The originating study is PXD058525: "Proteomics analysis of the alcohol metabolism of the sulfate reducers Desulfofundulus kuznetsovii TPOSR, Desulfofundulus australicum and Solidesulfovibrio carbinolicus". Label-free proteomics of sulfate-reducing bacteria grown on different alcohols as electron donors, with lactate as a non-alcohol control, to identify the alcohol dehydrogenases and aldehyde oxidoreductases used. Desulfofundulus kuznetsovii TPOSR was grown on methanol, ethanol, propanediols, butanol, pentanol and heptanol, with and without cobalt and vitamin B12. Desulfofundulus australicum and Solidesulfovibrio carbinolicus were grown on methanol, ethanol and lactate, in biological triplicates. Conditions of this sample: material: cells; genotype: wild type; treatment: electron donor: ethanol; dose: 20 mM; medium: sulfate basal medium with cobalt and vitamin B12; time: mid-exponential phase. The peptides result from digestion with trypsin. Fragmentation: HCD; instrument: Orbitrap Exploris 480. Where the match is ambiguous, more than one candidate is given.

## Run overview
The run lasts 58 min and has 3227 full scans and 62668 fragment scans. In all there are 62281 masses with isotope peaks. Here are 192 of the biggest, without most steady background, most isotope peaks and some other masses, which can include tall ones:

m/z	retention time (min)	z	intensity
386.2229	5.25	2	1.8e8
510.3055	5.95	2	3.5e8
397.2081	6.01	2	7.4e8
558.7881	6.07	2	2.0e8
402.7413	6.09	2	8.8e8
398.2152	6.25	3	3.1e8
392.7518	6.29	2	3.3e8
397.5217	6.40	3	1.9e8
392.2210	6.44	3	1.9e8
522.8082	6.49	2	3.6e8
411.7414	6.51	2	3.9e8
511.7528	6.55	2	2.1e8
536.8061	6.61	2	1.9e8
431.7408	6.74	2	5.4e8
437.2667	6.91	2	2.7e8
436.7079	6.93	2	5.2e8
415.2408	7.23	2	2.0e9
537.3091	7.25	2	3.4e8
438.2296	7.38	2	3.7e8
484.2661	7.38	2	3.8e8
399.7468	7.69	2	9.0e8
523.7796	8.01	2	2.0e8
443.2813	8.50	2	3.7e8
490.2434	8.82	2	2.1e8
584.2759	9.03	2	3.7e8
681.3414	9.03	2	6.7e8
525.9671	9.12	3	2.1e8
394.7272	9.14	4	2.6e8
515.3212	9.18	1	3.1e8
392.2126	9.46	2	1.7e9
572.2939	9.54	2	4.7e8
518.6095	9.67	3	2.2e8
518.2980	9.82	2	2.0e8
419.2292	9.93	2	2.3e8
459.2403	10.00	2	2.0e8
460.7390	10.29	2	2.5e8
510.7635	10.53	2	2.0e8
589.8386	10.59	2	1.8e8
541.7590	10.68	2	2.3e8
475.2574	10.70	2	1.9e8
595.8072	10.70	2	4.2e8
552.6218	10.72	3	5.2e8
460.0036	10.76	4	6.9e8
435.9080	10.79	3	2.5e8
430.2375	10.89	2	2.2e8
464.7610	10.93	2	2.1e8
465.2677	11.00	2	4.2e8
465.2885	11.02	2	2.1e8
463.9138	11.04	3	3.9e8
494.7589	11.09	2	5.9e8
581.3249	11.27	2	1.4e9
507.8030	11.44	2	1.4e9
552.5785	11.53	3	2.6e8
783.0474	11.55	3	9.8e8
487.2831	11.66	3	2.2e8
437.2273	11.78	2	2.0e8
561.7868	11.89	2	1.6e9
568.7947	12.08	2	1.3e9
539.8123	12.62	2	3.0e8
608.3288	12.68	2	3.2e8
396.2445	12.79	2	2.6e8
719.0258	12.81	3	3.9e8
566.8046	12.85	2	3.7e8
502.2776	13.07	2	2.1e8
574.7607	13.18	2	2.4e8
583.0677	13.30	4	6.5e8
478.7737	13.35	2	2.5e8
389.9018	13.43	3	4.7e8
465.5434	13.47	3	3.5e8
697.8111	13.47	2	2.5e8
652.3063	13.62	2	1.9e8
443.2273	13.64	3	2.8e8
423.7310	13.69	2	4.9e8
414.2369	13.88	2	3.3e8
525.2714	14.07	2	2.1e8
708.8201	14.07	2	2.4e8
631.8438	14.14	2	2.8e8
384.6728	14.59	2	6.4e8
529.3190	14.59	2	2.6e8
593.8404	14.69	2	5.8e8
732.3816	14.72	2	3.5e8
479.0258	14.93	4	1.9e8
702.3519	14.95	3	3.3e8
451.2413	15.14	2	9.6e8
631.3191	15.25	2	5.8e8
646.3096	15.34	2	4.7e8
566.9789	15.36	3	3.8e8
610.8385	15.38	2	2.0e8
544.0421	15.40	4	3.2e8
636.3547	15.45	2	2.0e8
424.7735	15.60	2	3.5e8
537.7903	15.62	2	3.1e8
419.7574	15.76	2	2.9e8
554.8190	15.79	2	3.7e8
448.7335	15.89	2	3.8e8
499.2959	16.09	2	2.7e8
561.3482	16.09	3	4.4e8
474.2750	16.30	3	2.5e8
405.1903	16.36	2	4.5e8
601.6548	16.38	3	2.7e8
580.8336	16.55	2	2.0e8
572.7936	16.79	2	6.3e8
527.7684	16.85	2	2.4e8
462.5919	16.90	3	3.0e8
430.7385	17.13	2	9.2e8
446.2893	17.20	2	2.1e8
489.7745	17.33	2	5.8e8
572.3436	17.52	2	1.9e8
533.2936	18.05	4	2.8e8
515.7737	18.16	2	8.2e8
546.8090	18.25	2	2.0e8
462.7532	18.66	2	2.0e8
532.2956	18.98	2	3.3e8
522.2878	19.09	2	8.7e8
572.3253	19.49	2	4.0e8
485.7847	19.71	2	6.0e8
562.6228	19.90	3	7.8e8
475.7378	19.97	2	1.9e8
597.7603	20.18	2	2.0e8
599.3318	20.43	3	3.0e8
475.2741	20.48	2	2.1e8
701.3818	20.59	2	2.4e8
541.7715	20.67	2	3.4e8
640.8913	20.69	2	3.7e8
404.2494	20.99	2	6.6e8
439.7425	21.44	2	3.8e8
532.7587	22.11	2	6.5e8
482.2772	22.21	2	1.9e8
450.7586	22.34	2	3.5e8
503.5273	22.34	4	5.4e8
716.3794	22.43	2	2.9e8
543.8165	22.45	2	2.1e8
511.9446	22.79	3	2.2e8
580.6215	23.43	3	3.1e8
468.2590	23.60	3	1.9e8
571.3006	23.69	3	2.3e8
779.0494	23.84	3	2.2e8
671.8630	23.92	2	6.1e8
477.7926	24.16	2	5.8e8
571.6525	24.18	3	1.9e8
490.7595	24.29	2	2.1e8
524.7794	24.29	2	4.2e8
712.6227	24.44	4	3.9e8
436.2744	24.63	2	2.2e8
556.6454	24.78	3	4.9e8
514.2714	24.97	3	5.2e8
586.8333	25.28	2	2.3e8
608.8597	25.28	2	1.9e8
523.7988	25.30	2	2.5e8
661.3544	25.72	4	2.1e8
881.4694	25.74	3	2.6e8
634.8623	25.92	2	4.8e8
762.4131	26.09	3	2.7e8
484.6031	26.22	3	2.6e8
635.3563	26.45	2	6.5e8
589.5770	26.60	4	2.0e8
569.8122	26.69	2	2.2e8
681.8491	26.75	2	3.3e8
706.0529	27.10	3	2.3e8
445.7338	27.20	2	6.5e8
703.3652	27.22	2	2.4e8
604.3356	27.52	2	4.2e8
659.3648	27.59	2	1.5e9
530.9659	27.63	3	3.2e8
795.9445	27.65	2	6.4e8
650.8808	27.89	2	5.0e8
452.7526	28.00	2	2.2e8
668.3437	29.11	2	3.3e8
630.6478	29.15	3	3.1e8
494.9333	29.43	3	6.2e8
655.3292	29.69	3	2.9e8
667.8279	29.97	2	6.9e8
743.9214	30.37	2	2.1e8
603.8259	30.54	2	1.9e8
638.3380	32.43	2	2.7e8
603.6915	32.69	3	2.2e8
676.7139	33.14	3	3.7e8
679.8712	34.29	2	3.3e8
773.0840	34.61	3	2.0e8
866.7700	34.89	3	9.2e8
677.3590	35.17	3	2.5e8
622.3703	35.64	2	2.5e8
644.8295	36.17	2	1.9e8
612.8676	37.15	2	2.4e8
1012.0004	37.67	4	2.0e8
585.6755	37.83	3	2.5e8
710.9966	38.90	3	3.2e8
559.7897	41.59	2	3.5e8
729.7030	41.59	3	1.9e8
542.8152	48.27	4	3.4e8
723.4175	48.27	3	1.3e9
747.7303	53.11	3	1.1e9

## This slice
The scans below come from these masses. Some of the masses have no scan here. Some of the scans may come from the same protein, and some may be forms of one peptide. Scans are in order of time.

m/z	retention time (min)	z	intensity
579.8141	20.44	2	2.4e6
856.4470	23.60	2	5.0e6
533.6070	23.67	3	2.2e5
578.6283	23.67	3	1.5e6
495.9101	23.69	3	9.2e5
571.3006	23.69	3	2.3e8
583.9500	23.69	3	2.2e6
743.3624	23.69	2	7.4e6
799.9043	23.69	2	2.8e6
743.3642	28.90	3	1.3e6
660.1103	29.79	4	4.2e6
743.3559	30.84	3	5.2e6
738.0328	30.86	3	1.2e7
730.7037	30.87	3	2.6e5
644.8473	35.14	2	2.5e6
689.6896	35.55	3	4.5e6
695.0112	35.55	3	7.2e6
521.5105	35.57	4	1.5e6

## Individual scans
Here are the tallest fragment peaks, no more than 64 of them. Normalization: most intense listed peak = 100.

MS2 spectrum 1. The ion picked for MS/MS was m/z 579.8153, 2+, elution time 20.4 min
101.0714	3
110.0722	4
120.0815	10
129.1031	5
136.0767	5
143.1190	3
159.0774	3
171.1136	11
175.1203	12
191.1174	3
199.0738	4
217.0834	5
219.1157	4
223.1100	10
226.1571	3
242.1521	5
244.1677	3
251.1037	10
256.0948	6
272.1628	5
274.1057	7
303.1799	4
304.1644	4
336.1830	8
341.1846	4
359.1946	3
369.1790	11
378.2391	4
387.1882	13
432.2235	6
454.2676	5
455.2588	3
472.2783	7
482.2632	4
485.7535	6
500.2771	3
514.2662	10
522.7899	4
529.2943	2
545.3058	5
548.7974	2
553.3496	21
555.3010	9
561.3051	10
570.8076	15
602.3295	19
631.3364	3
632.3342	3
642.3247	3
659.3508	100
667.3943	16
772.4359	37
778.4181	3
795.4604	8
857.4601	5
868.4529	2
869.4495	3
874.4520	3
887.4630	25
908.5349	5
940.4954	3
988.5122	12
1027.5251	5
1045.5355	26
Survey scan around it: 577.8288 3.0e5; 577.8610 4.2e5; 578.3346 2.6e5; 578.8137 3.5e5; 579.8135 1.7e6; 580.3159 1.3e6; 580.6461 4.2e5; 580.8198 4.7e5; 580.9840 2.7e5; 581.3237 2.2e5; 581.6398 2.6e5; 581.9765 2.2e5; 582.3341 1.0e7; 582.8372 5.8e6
Ranking: {"LGTDLGGLQER": "almost certain, 99%"}
Fragment matches:
175.1203	y(1)
304.1644	y(2)
432.2235	y(3)
545.3058	y(4)
602.3295	y(5)
659.3508	y(6)
772.4359	y(7)
887.4630	y(8)
988.5122	y(9)
1045.5355	y(10)
171.1136	b(2)
272.1628	b(3)
387.1882	b(4)
500.2771	b(5)
642.3247	y(6)-NH3
869.4495	y(8)-H2O
485.7535	y(9)-H2O²⁺
1027.5251	y(10)-H2O
514.2662	y(10)-H2O²⁺
369.1790	b(4)-H2O
482.2632	b(5)-H2O
143.1190	a(2)
244.1677	a(3)
359.1946	a(4)
472.2783	a(5)
570.8076	prec-H2O²⁺
159.0774	int. GT
199.0738	int. TD-H2O
217.0834	int. TD
242.1521	int. LQ
256.0948	int. GTD-H2O
274.1057	int. GTD
101.0714	immonium Q

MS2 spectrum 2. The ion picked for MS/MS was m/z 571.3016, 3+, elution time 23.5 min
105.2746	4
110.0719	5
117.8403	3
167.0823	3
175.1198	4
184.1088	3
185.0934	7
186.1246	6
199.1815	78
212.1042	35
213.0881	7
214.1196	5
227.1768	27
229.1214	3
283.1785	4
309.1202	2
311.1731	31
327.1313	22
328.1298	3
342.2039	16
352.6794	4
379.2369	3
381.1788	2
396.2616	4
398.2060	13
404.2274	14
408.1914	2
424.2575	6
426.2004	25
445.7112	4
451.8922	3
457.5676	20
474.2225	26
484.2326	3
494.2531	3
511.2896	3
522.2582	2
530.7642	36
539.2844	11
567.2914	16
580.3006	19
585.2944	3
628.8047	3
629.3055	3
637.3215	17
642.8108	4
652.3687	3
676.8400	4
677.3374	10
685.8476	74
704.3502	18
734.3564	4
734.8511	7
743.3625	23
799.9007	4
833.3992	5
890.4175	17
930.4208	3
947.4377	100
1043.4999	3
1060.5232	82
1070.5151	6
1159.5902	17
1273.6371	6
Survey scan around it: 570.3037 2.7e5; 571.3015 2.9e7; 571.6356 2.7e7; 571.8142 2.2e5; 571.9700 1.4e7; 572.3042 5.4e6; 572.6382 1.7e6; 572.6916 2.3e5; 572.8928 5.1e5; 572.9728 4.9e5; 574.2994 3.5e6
Ranking: {"ILDPNVLGGEHYGTAR": "almost certain, 99%"}
Fragment matches:
175.1198	y(1)
404.2274	y(4)
567.2914	y(5)
704.3502	y(6)
352.6794	y(6)²⁺
833.3992	y(7)
890.4175	y(8)
445.7112	y(8)²⁺
947.4377	y(9)
474.2225	y(9)²⁺
1060.5232	y(10)
530.7642	y(10)²⁺
1159.5902	y(11)
580.3006	y(11)²⁺
1273.6371	y(12)
637.3215	y(12)²⁺
685.8476	y(13)²⁺
457.5676	y(13)³⁺
743.3625	y(14)²⁺
799.9007	y(15)²⁺
227.1768	b(2)
342.2039	b(3)
652.3687	b(6)
408.1914	y(7)-H2O²⁺
1043.4999	y(10)-NH3
628.8047	y(12)-NH3²⁺
676.8400	y(13)-H2O²⁺
677.3374	y(13)-NH3²⁺
734.3564	y(14)-H2O²⁺
734.8511	y(14)-NH3²⁺
199.1815	a(2)
184.1088	int. PN-CO
185.0934	int. DP-CO
186.1246	int. NV-CO
212.1042	int. PN
213.0881	int. DP
214.1196	int. NV
229.1214	int. LD
311.1731	int. PNV
327.1313	int. DPN
424.2575	int. PNVL
426.2004	int. DPNV
110.0719	immonium H
629.3055	y(12)-NH3²⁺ M+1

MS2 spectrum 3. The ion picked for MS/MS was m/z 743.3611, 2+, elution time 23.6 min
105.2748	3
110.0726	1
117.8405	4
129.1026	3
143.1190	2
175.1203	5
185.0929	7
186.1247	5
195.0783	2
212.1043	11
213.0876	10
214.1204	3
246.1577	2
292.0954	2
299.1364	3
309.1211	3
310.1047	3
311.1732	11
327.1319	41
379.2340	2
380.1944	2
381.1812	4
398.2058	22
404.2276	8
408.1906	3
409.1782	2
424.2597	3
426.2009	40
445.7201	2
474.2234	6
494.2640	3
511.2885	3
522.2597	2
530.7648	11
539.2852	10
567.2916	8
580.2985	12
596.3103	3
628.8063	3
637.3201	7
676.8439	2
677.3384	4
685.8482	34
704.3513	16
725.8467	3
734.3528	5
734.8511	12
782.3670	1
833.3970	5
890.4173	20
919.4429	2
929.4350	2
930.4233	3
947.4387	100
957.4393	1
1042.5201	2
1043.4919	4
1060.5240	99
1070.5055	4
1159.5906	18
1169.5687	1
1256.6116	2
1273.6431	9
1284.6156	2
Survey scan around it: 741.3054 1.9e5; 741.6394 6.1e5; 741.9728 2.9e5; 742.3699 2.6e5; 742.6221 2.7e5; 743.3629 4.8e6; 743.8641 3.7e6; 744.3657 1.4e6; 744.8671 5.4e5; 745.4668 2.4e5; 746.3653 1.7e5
Compared with scan 2, the neutral mass is about 226.18 Da lighter. The two peak together, so the shorter may have broken off the longer in the ion source. Shared peaks include that scan's y(9)²⁺, y(10), y(10)²⁺, y(11), y(11)²⁺, y(12), y(12)²⁺ and y(13)²⁺. Moved by the same mass: that scan's b(6) to 426.2009 (b(4) here).
Ranking: {"DPNVLGGEHYGTAR": "almost certain, 99%"}
Fragment matches:
175.1203	y(1)
246.1577	y(2)
404.2276	y(4)
567.2916	y(5)
704.3513	y(6)
833.3970	y(7)
890.4173	y(8)
947.4387	y(9)
474.2234	y(9)²⁺
1060.5240	y(10)
530.7648	y(10)²⁺
1159.5906	y(11)
580.2985	y(11)²⁺
1273.6431	y(12)
637.3201	y(12)²⁺
685.8482	y(13)²⁺
213.0876	b(2)
327.1319	b(3)
426.2009	b(4)
539.2852	b(5)
596.3103	b(6)
782.3670	b(8)
929.4350	y(9)-H2O
1042.5201	y(10)-H2O
1043.4919	y(10)-NH3
1256.6116	y(12)-NH3
628.8063	y(12)-NH3²⁺
676.8439	y(13)-H2O²⁺
677.3384	y(13)-NH3²⁺
195.0783	b(2)-H2O
309.1211	b(3)-H2O
310.1047	b(3)-NH3
408.1906	b(4)-H2O
409.1782	b(4)-NH3
522.2597	b(5)-NH3
185.0929	a(2)
299.1364	a(3)
398.2058	a(4)
511.2885	a(5)
734.3528	prec-H2O²⁺
734.8511	prec-NH3²⁺
186.1247	int. NV-CO
212.1043	int. PN
214.1204	int. NV
311.1732	int. PNV
424.2597	int. PNVL
110.0726	immonium H

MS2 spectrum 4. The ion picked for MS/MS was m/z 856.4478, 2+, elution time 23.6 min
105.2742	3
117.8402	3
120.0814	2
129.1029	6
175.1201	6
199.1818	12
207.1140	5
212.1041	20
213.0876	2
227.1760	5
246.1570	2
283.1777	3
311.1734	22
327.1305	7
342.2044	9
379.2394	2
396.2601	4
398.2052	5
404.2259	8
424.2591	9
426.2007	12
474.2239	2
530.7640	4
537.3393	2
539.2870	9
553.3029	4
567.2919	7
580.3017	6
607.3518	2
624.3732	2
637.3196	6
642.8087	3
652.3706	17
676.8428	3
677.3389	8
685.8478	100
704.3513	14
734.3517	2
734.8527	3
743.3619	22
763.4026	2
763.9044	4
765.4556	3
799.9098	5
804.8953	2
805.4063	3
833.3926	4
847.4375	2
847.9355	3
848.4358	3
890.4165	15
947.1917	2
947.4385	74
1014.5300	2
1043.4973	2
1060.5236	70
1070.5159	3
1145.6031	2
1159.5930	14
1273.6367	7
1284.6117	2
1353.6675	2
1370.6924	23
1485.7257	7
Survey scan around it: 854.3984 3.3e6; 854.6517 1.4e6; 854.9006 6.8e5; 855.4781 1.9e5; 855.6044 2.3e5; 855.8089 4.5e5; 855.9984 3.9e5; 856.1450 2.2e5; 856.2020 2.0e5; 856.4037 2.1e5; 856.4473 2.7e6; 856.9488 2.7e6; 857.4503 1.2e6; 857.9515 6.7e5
The same neutral mass as scan 2, in a different charge state and at about the same time. The peaks in common include scan 2's y(10)²⁺, y(11), y(11)²⁺, y(12), y(12)²⁺, y(13)²⁺, y(14)²⁺ and y(15)²⁺.
Ranking: {"ILDPNVLGGEHYGTAR": "almost certain, 99%"}
Fragment matches:
175.1201	y(1)
246.1570	y(2)
404.2259	y(4)
567.2919	y(5)
704.3513	y(6)
833.3926	y(7)
890.4165	y(8)
947.4385	y(9)
474.2239	y(9)²⁺
1060.5236	y(10)
530.7640	y(10)²⁺
1159.5930	y(11)
580.3017	y(11)²⁺
1273.6367	y(12)
637.3196	y(12)²⁺
1370.6924	y(13)
685.8478	y(13)²⁺
1485.7257	y(14)
743.3619	y(14)²⁺
799.9098	y(15)²⁺
227.1760	b(2)
342.2044	b(3)
553.3029	b(5)
652.3706	b(6)
765.4556	b(7)
1145.6031	b(11)
1043.4973	y(10)-NH3
1353.6675	y(13)-NH3
676.8428	y(13)-H2O²⁺
677.3389	y(13)-NH3²⁺
734.3517	y(14)-H2O²⁺
734.8527	y(14)-NH3²⁺
199.1818	a(2)
624.3732	a(6)
847.4375	prec-H2O²⁺
847.9355	prec-NH3²⁺
212.1041	int. PN
213.0876	int. DP
311.1734	int. PNV
327.1305	int. DPN
424.2591	int. PNVL
426.2007	int. DPNV
848.4358	prec-NH3²⁺ M+1

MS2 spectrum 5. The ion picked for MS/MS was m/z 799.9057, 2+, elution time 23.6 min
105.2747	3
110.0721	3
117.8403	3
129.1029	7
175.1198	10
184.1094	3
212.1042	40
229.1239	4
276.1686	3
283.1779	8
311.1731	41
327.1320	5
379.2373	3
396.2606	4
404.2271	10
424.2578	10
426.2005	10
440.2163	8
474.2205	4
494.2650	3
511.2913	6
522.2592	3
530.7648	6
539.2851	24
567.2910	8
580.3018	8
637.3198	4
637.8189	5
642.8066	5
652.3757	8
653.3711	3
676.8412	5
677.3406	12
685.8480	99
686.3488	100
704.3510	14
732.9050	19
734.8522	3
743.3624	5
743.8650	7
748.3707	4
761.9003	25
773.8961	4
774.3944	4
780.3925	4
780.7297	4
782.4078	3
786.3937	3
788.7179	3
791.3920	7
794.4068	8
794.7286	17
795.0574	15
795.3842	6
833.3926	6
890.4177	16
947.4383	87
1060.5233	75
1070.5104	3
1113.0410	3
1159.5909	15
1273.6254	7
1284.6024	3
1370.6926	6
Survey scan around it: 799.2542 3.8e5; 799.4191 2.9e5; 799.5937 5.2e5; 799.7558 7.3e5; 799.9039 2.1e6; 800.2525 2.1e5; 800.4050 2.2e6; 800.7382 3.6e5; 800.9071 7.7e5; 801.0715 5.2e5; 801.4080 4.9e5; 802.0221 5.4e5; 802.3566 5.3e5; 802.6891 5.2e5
Compared with scan 4, the neutral mass is about 113.08 Da lighter. Recurring here: that scan's y(10)²⁺, y(11), y(11)²⁺, y(12), y(12)²⁺, y(13), y(13)²⁺ and y(14)²⁺. Moved by the same mass: that scan's b(5) to 440.2163 (b(4) here), b(6) to 539.2851 (b(5) here), b(7) to 652.3757 (b(6) here).
Ranking: {"LDPNVLGGEHYGTAR": "almost certain, 99%"}
Fragment matches:
175.1198	y(1)
404.2271	y(4)
567.2910	y(5)
704.3510	y(6)
833.3926	y(7)
890.4177	y(8)
947.4383	y(9)
474.2205	y(9)²⁺
1060.5233	y(10)
530.7648	y(10)²⁺
1159.5909	y(11)
580.3018	y(11)²⁺
1273.6254	y(12)
637.3198	y(12)²⁺
1370.6926	y(13)
685.8480	y(13)²⁺
743.3624	y(14)²⁺
440.2163	b(4)
539.2851	b(5)
652.3757	b(6)
676.8412	y(13)-H2O²⁺
677.3406	y(13)-NH3²⁺
734.8522	y(14)-NH3²⁺
522.2592	b(5)-NH3
511.2913	a(5)
791.3920	prec-NH3²⁺
184.1094	int. PN-CO
212.1042	int. PN
311.1731	int. PNV
327.1320	int. DPN
424.2578	int. PNVL
426.2005	int. DPNV
110.0721	immonium H
637.8189	y(12)²⁺ M+1
686.3488	y(13)²⁺ M+1
743.8650	y(14)²⁺ M+1

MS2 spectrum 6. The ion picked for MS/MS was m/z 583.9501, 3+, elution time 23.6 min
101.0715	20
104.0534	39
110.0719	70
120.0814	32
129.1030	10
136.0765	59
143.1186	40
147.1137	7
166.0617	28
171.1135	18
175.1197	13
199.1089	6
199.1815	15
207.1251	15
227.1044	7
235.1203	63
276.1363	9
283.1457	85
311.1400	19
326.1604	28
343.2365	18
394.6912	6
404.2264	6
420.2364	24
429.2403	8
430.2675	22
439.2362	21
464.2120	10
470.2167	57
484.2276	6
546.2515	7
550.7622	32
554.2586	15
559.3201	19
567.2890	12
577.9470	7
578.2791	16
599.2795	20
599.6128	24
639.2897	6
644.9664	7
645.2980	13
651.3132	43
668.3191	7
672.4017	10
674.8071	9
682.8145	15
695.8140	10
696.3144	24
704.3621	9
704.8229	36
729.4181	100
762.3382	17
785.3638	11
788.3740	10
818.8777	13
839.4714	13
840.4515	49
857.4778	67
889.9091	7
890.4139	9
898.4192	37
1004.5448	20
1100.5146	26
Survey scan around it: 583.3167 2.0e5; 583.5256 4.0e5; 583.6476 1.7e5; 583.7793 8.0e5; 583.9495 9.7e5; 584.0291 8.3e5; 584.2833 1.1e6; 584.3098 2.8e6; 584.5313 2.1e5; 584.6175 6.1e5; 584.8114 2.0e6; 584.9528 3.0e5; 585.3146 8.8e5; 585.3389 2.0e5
Ranking: {"ILDPNVLGGEHYGTAR with a calcium ion in place of two protons (+37.947 Da) (unlocalised)": "about even, 40%", "something else": "about even, 60%"}
Fragment matches:
175.1197	y(1)
404.2264	y(4)
567.2890	y(5)
704.3621	y(6)
599.2795	y(11)²⁺
704.8229	y(13)²⁺
470.2167	y(13)³⁺
762.3382	y(14)²⁺
818.8777	y(15)²⁺
546.2515	y(15)³⁺
788.3740	b(15)²⁺
695.8140	y(13)-H2O²⁺
696.3144	y(13)-NH3²⁺
199.1815	a(2)
577.9470	prec-H2O³⁺
578.2791	prec-NH3³⁺
110.0719	immonium H
136.0765	immonium Y

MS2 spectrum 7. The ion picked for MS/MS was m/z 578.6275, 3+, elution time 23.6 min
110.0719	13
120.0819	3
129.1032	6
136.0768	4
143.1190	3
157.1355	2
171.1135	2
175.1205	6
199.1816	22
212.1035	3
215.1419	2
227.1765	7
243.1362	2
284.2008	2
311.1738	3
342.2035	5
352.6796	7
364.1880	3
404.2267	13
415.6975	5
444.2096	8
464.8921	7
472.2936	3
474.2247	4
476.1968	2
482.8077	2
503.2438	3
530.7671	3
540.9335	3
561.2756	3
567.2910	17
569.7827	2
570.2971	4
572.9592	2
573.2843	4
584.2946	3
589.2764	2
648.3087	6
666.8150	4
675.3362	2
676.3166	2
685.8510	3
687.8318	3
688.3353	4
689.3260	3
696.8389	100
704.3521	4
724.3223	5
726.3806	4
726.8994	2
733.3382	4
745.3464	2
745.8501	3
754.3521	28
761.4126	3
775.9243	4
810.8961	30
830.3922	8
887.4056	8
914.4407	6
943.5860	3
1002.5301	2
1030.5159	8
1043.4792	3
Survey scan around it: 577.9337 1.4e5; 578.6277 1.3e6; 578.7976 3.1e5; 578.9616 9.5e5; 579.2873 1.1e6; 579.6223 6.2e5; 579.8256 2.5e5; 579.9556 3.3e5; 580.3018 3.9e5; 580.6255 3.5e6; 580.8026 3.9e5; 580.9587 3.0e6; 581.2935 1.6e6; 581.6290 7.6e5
Relative to scan 2, the neutral mass is about 21.98 Da heavier. Recurring here: scan 2's y(1), y(4), y(5), y(6), y(6)²⁺, y(9)²⁺, y(10)²⁺ and y(13)²⁺. Moved by the same mass, divided by the ion's charge: that scan's b(3) to 364.1880, y(14)²⁺ to 754.3521, y(15)²⁺ to 810.8961.
Ranking: {"ILDPNVLGGEHYGTAR with a sodium ion in place of a proton (+21.982 Da) (unlocalised)": "highly likely, 90%"}
Fragment matches:
175.1205	y(1)
404.2267	y(4)
567.2910	y(5)
704.3521	y(6)
352.6796	y(6)²⁺
474.2247	y(9)²⁺
530.7671	y(10)²⁺
685.8510	y(13)²⁺
754.3521	y(14)²⁺
810.8961	y(15)²⁺
540.9335	y(15)³⁺
227.1765	b(2)
364.1880	b(3)
1030.5159	b(10)
584.2946	b(11)²⁺
745.3464	y(14)-H2O²⁺
745.8501	y(14)-NH3²⁺
199.1816	a(2)
1002.5301	a(10)
572.9592	prec-NH3³⁺
143.1190	int. LG-CO
171.1135	int. LG
212.1035	int. PN
311.1738	int. PNV
110.0719	immonium H
136.0768	immonium Y

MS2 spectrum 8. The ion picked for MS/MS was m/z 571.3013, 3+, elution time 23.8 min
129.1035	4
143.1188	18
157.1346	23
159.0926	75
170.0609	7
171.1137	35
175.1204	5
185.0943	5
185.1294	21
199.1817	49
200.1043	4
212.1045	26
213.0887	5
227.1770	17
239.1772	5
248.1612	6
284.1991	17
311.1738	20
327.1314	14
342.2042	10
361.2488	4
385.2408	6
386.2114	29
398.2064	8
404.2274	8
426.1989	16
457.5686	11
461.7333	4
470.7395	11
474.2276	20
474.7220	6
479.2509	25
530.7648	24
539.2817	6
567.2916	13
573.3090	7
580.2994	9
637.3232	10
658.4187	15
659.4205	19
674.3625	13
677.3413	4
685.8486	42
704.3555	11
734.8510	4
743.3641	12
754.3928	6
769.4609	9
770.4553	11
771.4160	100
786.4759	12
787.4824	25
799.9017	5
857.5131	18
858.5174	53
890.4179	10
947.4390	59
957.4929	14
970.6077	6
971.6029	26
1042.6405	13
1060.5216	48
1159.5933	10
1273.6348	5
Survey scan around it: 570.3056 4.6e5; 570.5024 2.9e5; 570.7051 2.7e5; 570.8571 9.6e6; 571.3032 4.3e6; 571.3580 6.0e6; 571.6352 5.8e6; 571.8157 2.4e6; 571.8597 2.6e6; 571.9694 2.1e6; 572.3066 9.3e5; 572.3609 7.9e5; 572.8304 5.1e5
Same precursor as scan 2 and at about the same time. Recurring here: that scan's y(11), y(11)²⁺, y(12), y(12)²⁺, y(13)²⁺, y(13)³⁺, y(14)²⁺ and y(15)²⁺.
Ranking: {"ILDPNVLGGEHYGTAR": "almost certain, 99%"}
Fragment matches:
175.1204	y(1)
404.2274	y(4)
567.2916	y(5)
704.3555	y(6)
890.4179	y(8)
947.4390	y(9)
474.2276	y(9)²⁺
1060.5216	y(10)
530.7648	y(10)²⁺
1159.5933	y(11)
580.2994	y(11)²⁺
1273.6348	y(12)
637.3232	y(12)²⁺
685.8486	y(13)²⁺
457.5686	y(13)³⁺
743.3641	y(14)²⁺
799.9017	y(15)²⁺
227.1770	b(2)
342.2042	b(3)
573.3090	b(11)²⁺
677.3413	y(13)-NH3²⁺
734.8510	y(14)-NH3²⁺
199.1817	a(2)
311.1738	int. PNV
327.1314	int. DPN
426.1989	int. DPNV

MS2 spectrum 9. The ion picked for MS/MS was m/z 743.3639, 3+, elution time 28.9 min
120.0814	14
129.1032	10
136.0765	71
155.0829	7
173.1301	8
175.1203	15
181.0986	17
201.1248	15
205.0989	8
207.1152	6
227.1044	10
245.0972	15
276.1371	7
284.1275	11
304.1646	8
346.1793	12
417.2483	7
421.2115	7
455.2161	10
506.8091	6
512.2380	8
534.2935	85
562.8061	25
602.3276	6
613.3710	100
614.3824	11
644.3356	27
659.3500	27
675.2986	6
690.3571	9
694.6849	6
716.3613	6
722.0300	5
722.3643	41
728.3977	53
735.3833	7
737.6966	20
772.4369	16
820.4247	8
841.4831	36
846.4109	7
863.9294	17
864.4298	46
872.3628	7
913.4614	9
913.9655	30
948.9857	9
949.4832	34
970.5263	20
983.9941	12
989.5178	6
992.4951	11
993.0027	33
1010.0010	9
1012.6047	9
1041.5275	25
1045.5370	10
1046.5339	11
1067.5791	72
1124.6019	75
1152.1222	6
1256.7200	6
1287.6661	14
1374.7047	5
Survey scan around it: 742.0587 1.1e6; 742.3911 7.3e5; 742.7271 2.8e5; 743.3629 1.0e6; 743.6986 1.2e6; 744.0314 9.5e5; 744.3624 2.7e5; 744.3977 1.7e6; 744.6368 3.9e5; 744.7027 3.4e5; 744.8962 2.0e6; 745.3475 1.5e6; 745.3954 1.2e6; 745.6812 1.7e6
Ranking: none found

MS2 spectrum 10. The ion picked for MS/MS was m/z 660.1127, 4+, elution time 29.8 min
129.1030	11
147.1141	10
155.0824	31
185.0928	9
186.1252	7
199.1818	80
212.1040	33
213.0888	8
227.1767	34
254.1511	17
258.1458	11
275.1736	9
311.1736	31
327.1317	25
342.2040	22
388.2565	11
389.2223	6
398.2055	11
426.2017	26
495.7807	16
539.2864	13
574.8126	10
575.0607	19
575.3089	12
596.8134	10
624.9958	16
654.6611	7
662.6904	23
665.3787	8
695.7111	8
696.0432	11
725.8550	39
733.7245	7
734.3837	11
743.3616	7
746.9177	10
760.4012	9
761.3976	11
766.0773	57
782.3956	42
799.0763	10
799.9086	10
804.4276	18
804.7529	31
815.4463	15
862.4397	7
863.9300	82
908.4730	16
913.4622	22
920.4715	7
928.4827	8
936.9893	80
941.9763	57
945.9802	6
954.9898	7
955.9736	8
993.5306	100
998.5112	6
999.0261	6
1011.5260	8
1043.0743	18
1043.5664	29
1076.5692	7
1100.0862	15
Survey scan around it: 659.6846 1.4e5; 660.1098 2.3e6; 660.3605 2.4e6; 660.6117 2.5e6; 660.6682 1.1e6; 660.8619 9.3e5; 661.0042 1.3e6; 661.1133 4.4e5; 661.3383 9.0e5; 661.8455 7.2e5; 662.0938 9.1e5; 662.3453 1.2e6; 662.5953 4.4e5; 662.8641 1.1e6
Relative to scan 2, this peptide measures about 925.54 Da heavier. The peaks in common include that scan's b(2) and b(3). Shifted by that mass, divided by the ion's charge: that scan's y(6)²⁺ to 815.4463 (y(14)²⁺ here), y(8)²⁺ to 908.4730 (y(16)²⁺ here), y(9)²⁺ to 936.9893 (y(17)²⁺ here), y(10)²⁺ to 993.5306 (y(18)²⁺ here), y(11)²⁺ to 1043.0743 (y(19)²⁺ here).
Ranking: {"ILDPNVLGGEHYGTAREVQSILQK": "almost certain, 99%"}
Fragment matches:
147.1141	y(1)
275.1736	y(2)
388.2565	y(3)
665.3787	y(12)²⁺
746.9177	y(13)²⁺
815.4463	y(14)²⁺
908.4730	y(16)²⁺
936.9893	y(17)²⁺
624.9958	y(17)³⁺
993.5306	y(18)²⁺
662.6904	y(18)³⁺
1043.0743	y(19)²⁺
695.7111	y(19)³⁺
1100.0862	y(20)²⁺
733.7245	y(20)³⁺
766.0773	y(21)³⁺
574.8126	y(21)⁴⁺
804.4276	y(22)³⁺
227.1767	b(2)
342.2040	b(3)
129.1030	y(1)-H2O
258.1458	y(2)-NH3
928.4827	y(17)-NH3²⁺
199.1818	a(2)
185.0928	int. DP-CO
212.1040	int. PN
213.0888	int. DP
311.1736	int. PNV
327.1317	int. DPN
426.2017	int. DPNV
575.0607	y(21)⁴⁺ M+1
575.3089	y(21)⁴⁺ M+2
696.0432	y(19)³⁺ M+1

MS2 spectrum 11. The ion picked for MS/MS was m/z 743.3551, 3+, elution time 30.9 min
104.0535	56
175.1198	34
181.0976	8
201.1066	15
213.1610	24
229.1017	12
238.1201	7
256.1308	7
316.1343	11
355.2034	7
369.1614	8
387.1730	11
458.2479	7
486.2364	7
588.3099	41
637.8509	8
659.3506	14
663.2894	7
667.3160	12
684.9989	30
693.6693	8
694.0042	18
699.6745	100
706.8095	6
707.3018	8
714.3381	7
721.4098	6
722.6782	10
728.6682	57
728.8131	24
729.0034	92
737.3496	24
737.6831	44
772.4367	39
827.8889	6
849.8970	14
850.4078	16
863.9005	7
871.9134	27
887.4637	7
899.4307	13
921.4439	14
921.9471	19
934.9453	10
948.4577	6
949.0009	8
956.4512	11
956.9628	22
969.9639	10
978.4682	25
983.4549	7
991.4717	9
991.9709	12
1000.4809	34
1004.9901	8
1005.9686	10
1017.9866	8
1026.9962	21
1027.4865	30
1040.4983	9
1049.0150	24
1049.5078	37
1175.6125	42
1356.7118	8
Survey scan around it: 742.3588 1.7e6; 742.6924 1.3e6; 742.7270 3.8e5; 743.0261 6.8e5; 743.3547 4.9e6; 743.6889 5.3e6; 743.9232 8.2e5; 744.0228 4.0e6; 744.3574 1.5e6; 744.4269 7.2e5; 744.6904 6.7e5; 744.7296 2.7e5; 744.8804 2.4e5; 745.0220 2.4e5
Ranking: unknown

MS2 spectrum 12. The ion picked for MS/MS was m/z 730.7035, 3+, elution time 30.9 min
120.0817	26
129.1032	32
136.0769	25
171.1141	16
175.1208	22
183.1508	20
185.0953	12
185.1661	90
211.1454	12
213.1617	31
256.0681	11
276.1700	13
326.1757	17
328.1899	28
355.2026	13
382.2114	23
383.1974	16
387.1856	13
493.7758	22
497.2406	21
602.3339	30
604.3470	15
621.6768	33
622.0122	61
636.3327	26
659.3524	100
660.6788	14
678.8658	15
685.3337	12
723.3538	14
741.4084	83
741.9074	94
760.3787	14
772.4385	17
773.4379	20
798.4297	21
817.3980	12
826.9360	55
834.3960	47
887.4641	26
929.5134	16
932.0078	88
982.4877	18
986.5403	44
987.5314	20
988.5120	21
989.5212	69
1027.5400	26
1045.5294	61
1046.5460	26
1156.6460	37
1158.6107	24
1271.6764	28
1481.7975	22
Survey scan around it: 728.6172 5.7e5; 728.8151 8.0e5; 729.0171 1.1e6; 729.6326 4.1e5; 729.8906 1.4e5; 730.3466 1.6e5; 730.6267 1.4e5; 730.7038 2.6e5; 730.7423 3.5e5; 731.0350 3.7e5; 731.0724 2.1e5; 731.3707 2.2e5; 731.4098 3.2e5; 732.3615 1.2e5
Against scan 1, this peptide measures about 1031.47 Da heavier. Recurring here: that scan's y(1), y(5), y(6), y(7), y(8), y(9) and y(10).
Ranking: {"MPSAVGYQPTLGTDLGGLQER": "highly likely, 90%"}
Fragment matches:
175.1208	y(1)
602.3339	y(5)
659.3524	y(6)
772.4385	y(7)
887.4641	y(8)
988.5120	y(9)
1045.5294	y(10)
1158.6107	y(11)
678.8658	y(13)²⁺
834.3960	b(8)
1027.5400	y(10)-H2O
355.2026	int. PSAV
136.0769	immonium Y
Probable second peptide in the scan: VIDPLGNPIDGLGPVEAKETR, charge 3, m/z 730.74; its peaks: b(2) 213.1617, y(2) 276.1700, b(3) 328.1899, y(5) 604.3470, y(8) 929.5134, y(9) 986.5403, y(11) 1156.6460, y(12) 1271.6764

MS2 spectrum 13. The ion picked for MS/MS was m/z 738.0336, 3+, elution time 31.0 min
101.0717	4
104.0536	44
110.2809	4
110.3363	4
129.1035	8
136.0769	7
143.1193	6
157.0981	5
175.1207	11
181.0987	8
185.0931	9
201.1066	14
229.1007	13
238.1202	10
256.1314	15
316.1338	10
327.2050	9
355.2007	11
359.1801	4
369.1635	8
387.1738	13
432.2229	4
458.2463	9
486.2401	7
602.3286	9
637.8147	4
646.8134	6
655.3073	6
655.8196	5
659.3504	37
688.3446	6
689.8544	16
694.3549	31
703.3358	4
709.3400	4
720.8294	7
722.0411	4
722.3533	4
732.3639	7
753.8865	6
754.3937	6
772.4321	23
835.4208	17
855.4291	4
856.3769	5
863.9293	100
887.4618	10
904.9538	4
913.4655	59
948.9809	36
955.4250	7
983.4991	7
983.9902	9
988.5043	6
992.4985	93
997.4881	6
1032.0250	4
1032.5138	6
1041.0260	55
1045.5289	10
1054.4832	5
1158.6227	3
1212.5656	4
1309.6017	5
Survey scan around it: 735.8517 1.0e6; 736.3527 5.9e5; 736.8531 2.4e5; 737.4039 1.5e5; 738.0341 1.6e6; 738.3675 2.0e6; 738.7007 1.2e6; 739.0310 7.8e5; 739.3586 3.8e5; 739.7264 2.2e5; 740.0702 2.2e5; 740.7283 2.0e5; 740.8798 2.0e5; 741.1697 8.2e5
Ranking: not identified

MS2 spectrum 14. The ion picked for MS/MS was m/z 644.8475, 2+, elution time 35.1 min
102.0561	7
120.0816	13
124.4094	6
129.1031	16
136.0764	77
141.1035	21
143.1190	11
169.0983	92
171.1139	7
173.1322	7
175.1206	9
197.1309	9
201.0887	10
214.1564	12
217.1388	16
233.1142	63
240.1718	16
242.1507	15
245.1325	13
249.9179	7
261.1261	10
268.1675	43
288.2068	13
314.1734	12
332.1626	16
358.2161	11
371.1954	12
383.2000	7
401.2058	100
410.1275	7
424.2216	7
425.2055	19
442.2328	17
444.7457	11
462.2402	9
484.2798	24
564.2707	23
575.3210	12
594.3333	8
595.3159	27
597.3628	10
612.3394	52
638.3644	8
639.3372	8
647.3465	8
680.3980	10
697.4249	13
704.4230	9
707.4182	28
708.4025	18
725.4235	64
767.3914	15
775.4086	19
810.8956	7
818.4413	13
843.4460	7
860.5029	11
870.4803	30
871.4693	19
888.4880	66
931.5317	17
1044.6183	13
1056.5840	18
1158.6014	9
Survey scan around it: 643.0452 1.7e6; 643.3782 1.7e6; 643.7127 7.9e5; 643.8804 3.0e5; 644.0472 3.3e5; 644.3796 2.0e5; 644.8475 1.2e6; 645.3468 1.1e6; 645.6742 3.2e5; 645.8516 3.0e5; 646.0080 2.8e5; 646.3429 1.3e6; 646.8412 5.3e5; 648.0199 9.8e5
Ranking: {"QIAELGIYPAVD": "almost certain, 99%"}
Fragment matches:
233.1142	y(2)
401.2058	y(4)
564.2707	y(5)
242.1507	b(2)
442.2328	b(4)
612.3394	b(6)
725.4235	b(7)
888.4880	b(8)
1056.5840	b(10)
424.2216	b(4)-H2O
425.2055	b(4)-NH3
594.3333	b(6)-H2O
595.3159	b(6)-NH3
707.4182	b(7)-H2O
708.4025	b(7)-NH3
870.4803	b(8)-H2O
871.4693	b(8)-NH3
214.1564	a(2)
697.4249	a(7)
141.1035	int. PA-CO
143.1190	int. LG-CO
169.0983	int. PA
171.1139	int. LG
201.0887	int. AE
261.1261	int. YP
268.1675	int. PAV
314.1734	int. IAE
332.1626	int. YPA
371.1954	int. AELG
102.0561	immonium E
136.0764	immonium Y

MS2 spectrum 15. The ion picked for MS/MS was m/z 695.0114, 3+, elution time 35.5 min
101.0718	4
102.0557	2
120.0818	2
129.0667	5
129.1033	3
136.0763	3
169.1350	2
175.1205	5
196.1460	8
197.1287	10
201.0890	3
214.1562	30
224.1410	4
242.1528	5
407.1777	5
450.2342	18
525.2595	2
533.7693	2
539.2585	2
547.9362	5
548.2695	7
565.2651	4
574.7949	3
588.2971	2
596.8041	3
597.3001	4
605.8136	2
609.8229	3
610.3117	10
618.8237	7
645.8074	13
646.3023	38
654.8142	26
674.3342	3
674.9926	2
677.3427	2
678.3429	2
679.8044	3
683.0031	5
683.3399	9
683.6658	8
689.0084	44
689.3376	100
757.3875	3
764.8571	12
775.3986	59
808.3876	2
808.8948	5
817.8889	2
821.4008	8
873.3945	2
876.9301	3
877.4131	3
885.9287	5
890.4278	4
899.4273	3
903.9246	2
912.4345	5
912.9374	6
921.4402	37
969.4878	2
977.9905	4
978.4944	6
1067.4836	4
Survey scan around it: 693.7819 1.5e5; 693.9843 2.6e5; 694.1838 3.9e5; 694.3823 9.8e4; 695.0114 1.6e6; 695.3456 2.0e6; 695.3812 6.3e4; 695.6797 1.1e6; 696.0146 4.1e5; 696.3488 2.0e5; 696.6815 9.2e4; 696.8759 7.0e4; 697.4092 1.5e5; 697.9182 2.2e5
Ranking: {"QIAELGIYPAVDPLDSTSR, carrying a calcium ion in place of two protons (+37.947 Da) at an undetermined site": "highly likely, 90%"}
Fragment matches:
175.1205	y(1)
450.2342	y(4)
565.2651	y(5)
678.3429	y(6)
775.3986	y(7)
679.8044	y(12)²⁺
764.8571	y(14)²⁺
821.4008	y(15)²⁺
885.9287	y(16)²⁺
921.4402	y(17)²⁺
977.9905	y(18)²⁺
242.1528	b(2)
757.3875	y(7)-H2O
876.9301	y(16)-H2O²⁺
877.4131	y(16)-NH3²⁺
912.4345	y(17)-H2O²⁺
912.9374	y(17)-NH3²⁺
224.1410	b(2)-H2O
101.0718	a(1)
214.1562	a(2)
689.0084	prec-H2O³⁺
689.3376	prec-NH3³⁺
201.0890	int. AE
102.0557	immonium E
136.0763	immonium Y
978.4944	y(18)²⁺ M+1

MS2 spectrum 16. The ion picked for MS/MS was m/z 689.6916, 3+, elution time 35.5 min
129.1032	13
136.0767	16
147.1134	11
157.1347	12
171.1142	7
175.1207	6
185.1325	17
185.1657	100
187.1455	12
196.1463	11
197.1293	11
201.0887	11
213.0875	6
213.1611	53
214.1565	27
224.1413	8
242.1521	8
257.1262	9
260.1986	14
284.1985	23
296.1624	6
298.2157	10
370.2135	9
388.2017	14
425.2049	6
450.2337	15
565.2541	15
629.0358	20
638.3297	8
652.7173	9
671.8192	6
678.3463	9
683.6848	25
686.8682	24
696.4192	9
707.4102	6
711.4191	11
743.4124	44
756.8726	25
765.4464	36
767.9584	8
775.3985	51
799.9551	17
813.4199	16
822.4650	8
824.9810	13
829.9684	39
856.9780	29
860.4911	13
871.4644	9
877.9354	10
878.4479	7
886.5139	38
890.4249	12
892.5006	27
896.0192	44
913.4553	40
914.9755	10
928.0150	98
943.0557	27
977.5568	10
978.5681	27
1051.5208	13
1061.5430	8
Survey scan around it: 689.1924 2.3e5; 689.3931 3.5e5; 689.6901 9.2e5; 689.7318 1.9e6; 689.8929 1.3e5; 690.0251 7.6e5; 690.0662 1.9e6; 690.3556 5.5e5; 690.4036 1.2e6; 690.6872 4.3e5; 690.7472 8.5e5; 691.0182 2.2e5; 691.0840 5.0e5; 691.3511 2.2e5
Compared with scan 15, the neutral mass is about 15.96 Da lighter. Shared peaks include that scan's b(2), y(1), y(4), y(5), y(6) and y(7). Shifted by that mass, divided by the ion's charge: scan 15's y(12)²⁺ to 671.8192, y(14)²⁺ to 756.8726, y(15)²⁺ to 813.4199, y(16)²⁺ to 877.9354, y(17)²⁺ to 913.4553.
Ranking: {"QIAELGIYPAVDPLDSTSR + a sodium ion in place of a proton (+21.982 Da) (site open)": "highly likely, 90%"}
Fragment matches:
175.1207	y(1)
450.2337	y(4)
565.2541	y(5)
678.3463	y(6)
775.3985	y(7)
388.2017	y(7)²⁺
671.8192	y(12)²⁺
756.8726	y(14)²⁺
813.4199	y(15)²⁺
877.9354	y(16)²⁺
913.4553	y(17)²⁺
242.1521	b(2)
224.1413	b(2)-H2O
296.1624	b(3)-NH3
425.2049	b(4)-NH3
707.4102	b(7)-H2O
871.4644	b(8)-NH3
214.1565	a(2)
683.6848	prec-H2O³⁺
284.1985	int. LGI
136.0767	immonium Y

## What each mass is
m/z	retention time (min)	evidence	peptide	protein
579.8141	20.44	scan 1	LGTDLGGLQER	atpD
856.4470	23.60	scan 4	ILDPNVLGGEHYGTAR	atpD
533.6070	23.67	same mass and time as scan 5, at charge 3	LDPNVLGGEHYGTAR	atpD
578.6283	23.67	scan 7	ILDPNVLGGEHYGTAR, carrying a sodium ion in place of a proton (+21.982 Da) at an undetermined site	atpD
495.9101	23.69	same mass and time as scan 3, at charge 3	DPNVLGGEHYGTAR	atpD
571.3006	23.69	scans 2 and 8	ILDPNVLGGEHYGTAR	atpD
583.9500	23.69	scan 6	ILDPNVLGGEHYGTAR with a calcium ion in place of two protons (+37.947 Da); the site is not settled (only a guess)	atpD, if the peptide is right
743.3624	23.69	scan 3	DPNVLGGEHYGTAR	atpD
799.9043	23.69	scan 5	LDPNVLGGEHYGTAR	atpD
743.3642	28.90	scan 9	unknown	-
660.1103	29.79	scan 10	ILDPNVLGGEHYGTAREVQSILQK	atpD
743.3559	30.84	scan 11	unknown	-
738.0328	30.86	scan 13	unknown	-
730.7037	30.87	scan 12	MPSAVGYQPTLGTDLGGLQER	atpD
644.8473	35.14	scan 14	QIAELGIYPAVD	atpD
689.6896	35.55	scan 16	QIAELGIYPAVDPLDSTSR and a sodium ion in place of a proton (+21.982 Da), position not fixed by the fragments	atpD
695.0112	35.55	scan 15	QIAELGIYPAVDPLDSTSR + a calcium ion in place of two protons (+37.947 Da) (site open)	atpD
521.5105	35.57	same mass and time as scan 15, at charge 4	QIAELGIYPAVDPLDSTSR with a calcium ion in place of two protons (+37.947 Da) (unlocalised)	atpD

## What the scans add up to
- Scans 1, 2, 3, 4, 5, 7, 8, 10, 12, 14, 15 and 16: 8 peptides of ATP synthase subunit beta (atpD, A0A4P6I4U9, Solidesulfovibrio carbinolicus). These scans cover residues 272-292 and 335-377 of its 470 residues. Scan 6 may belong here too.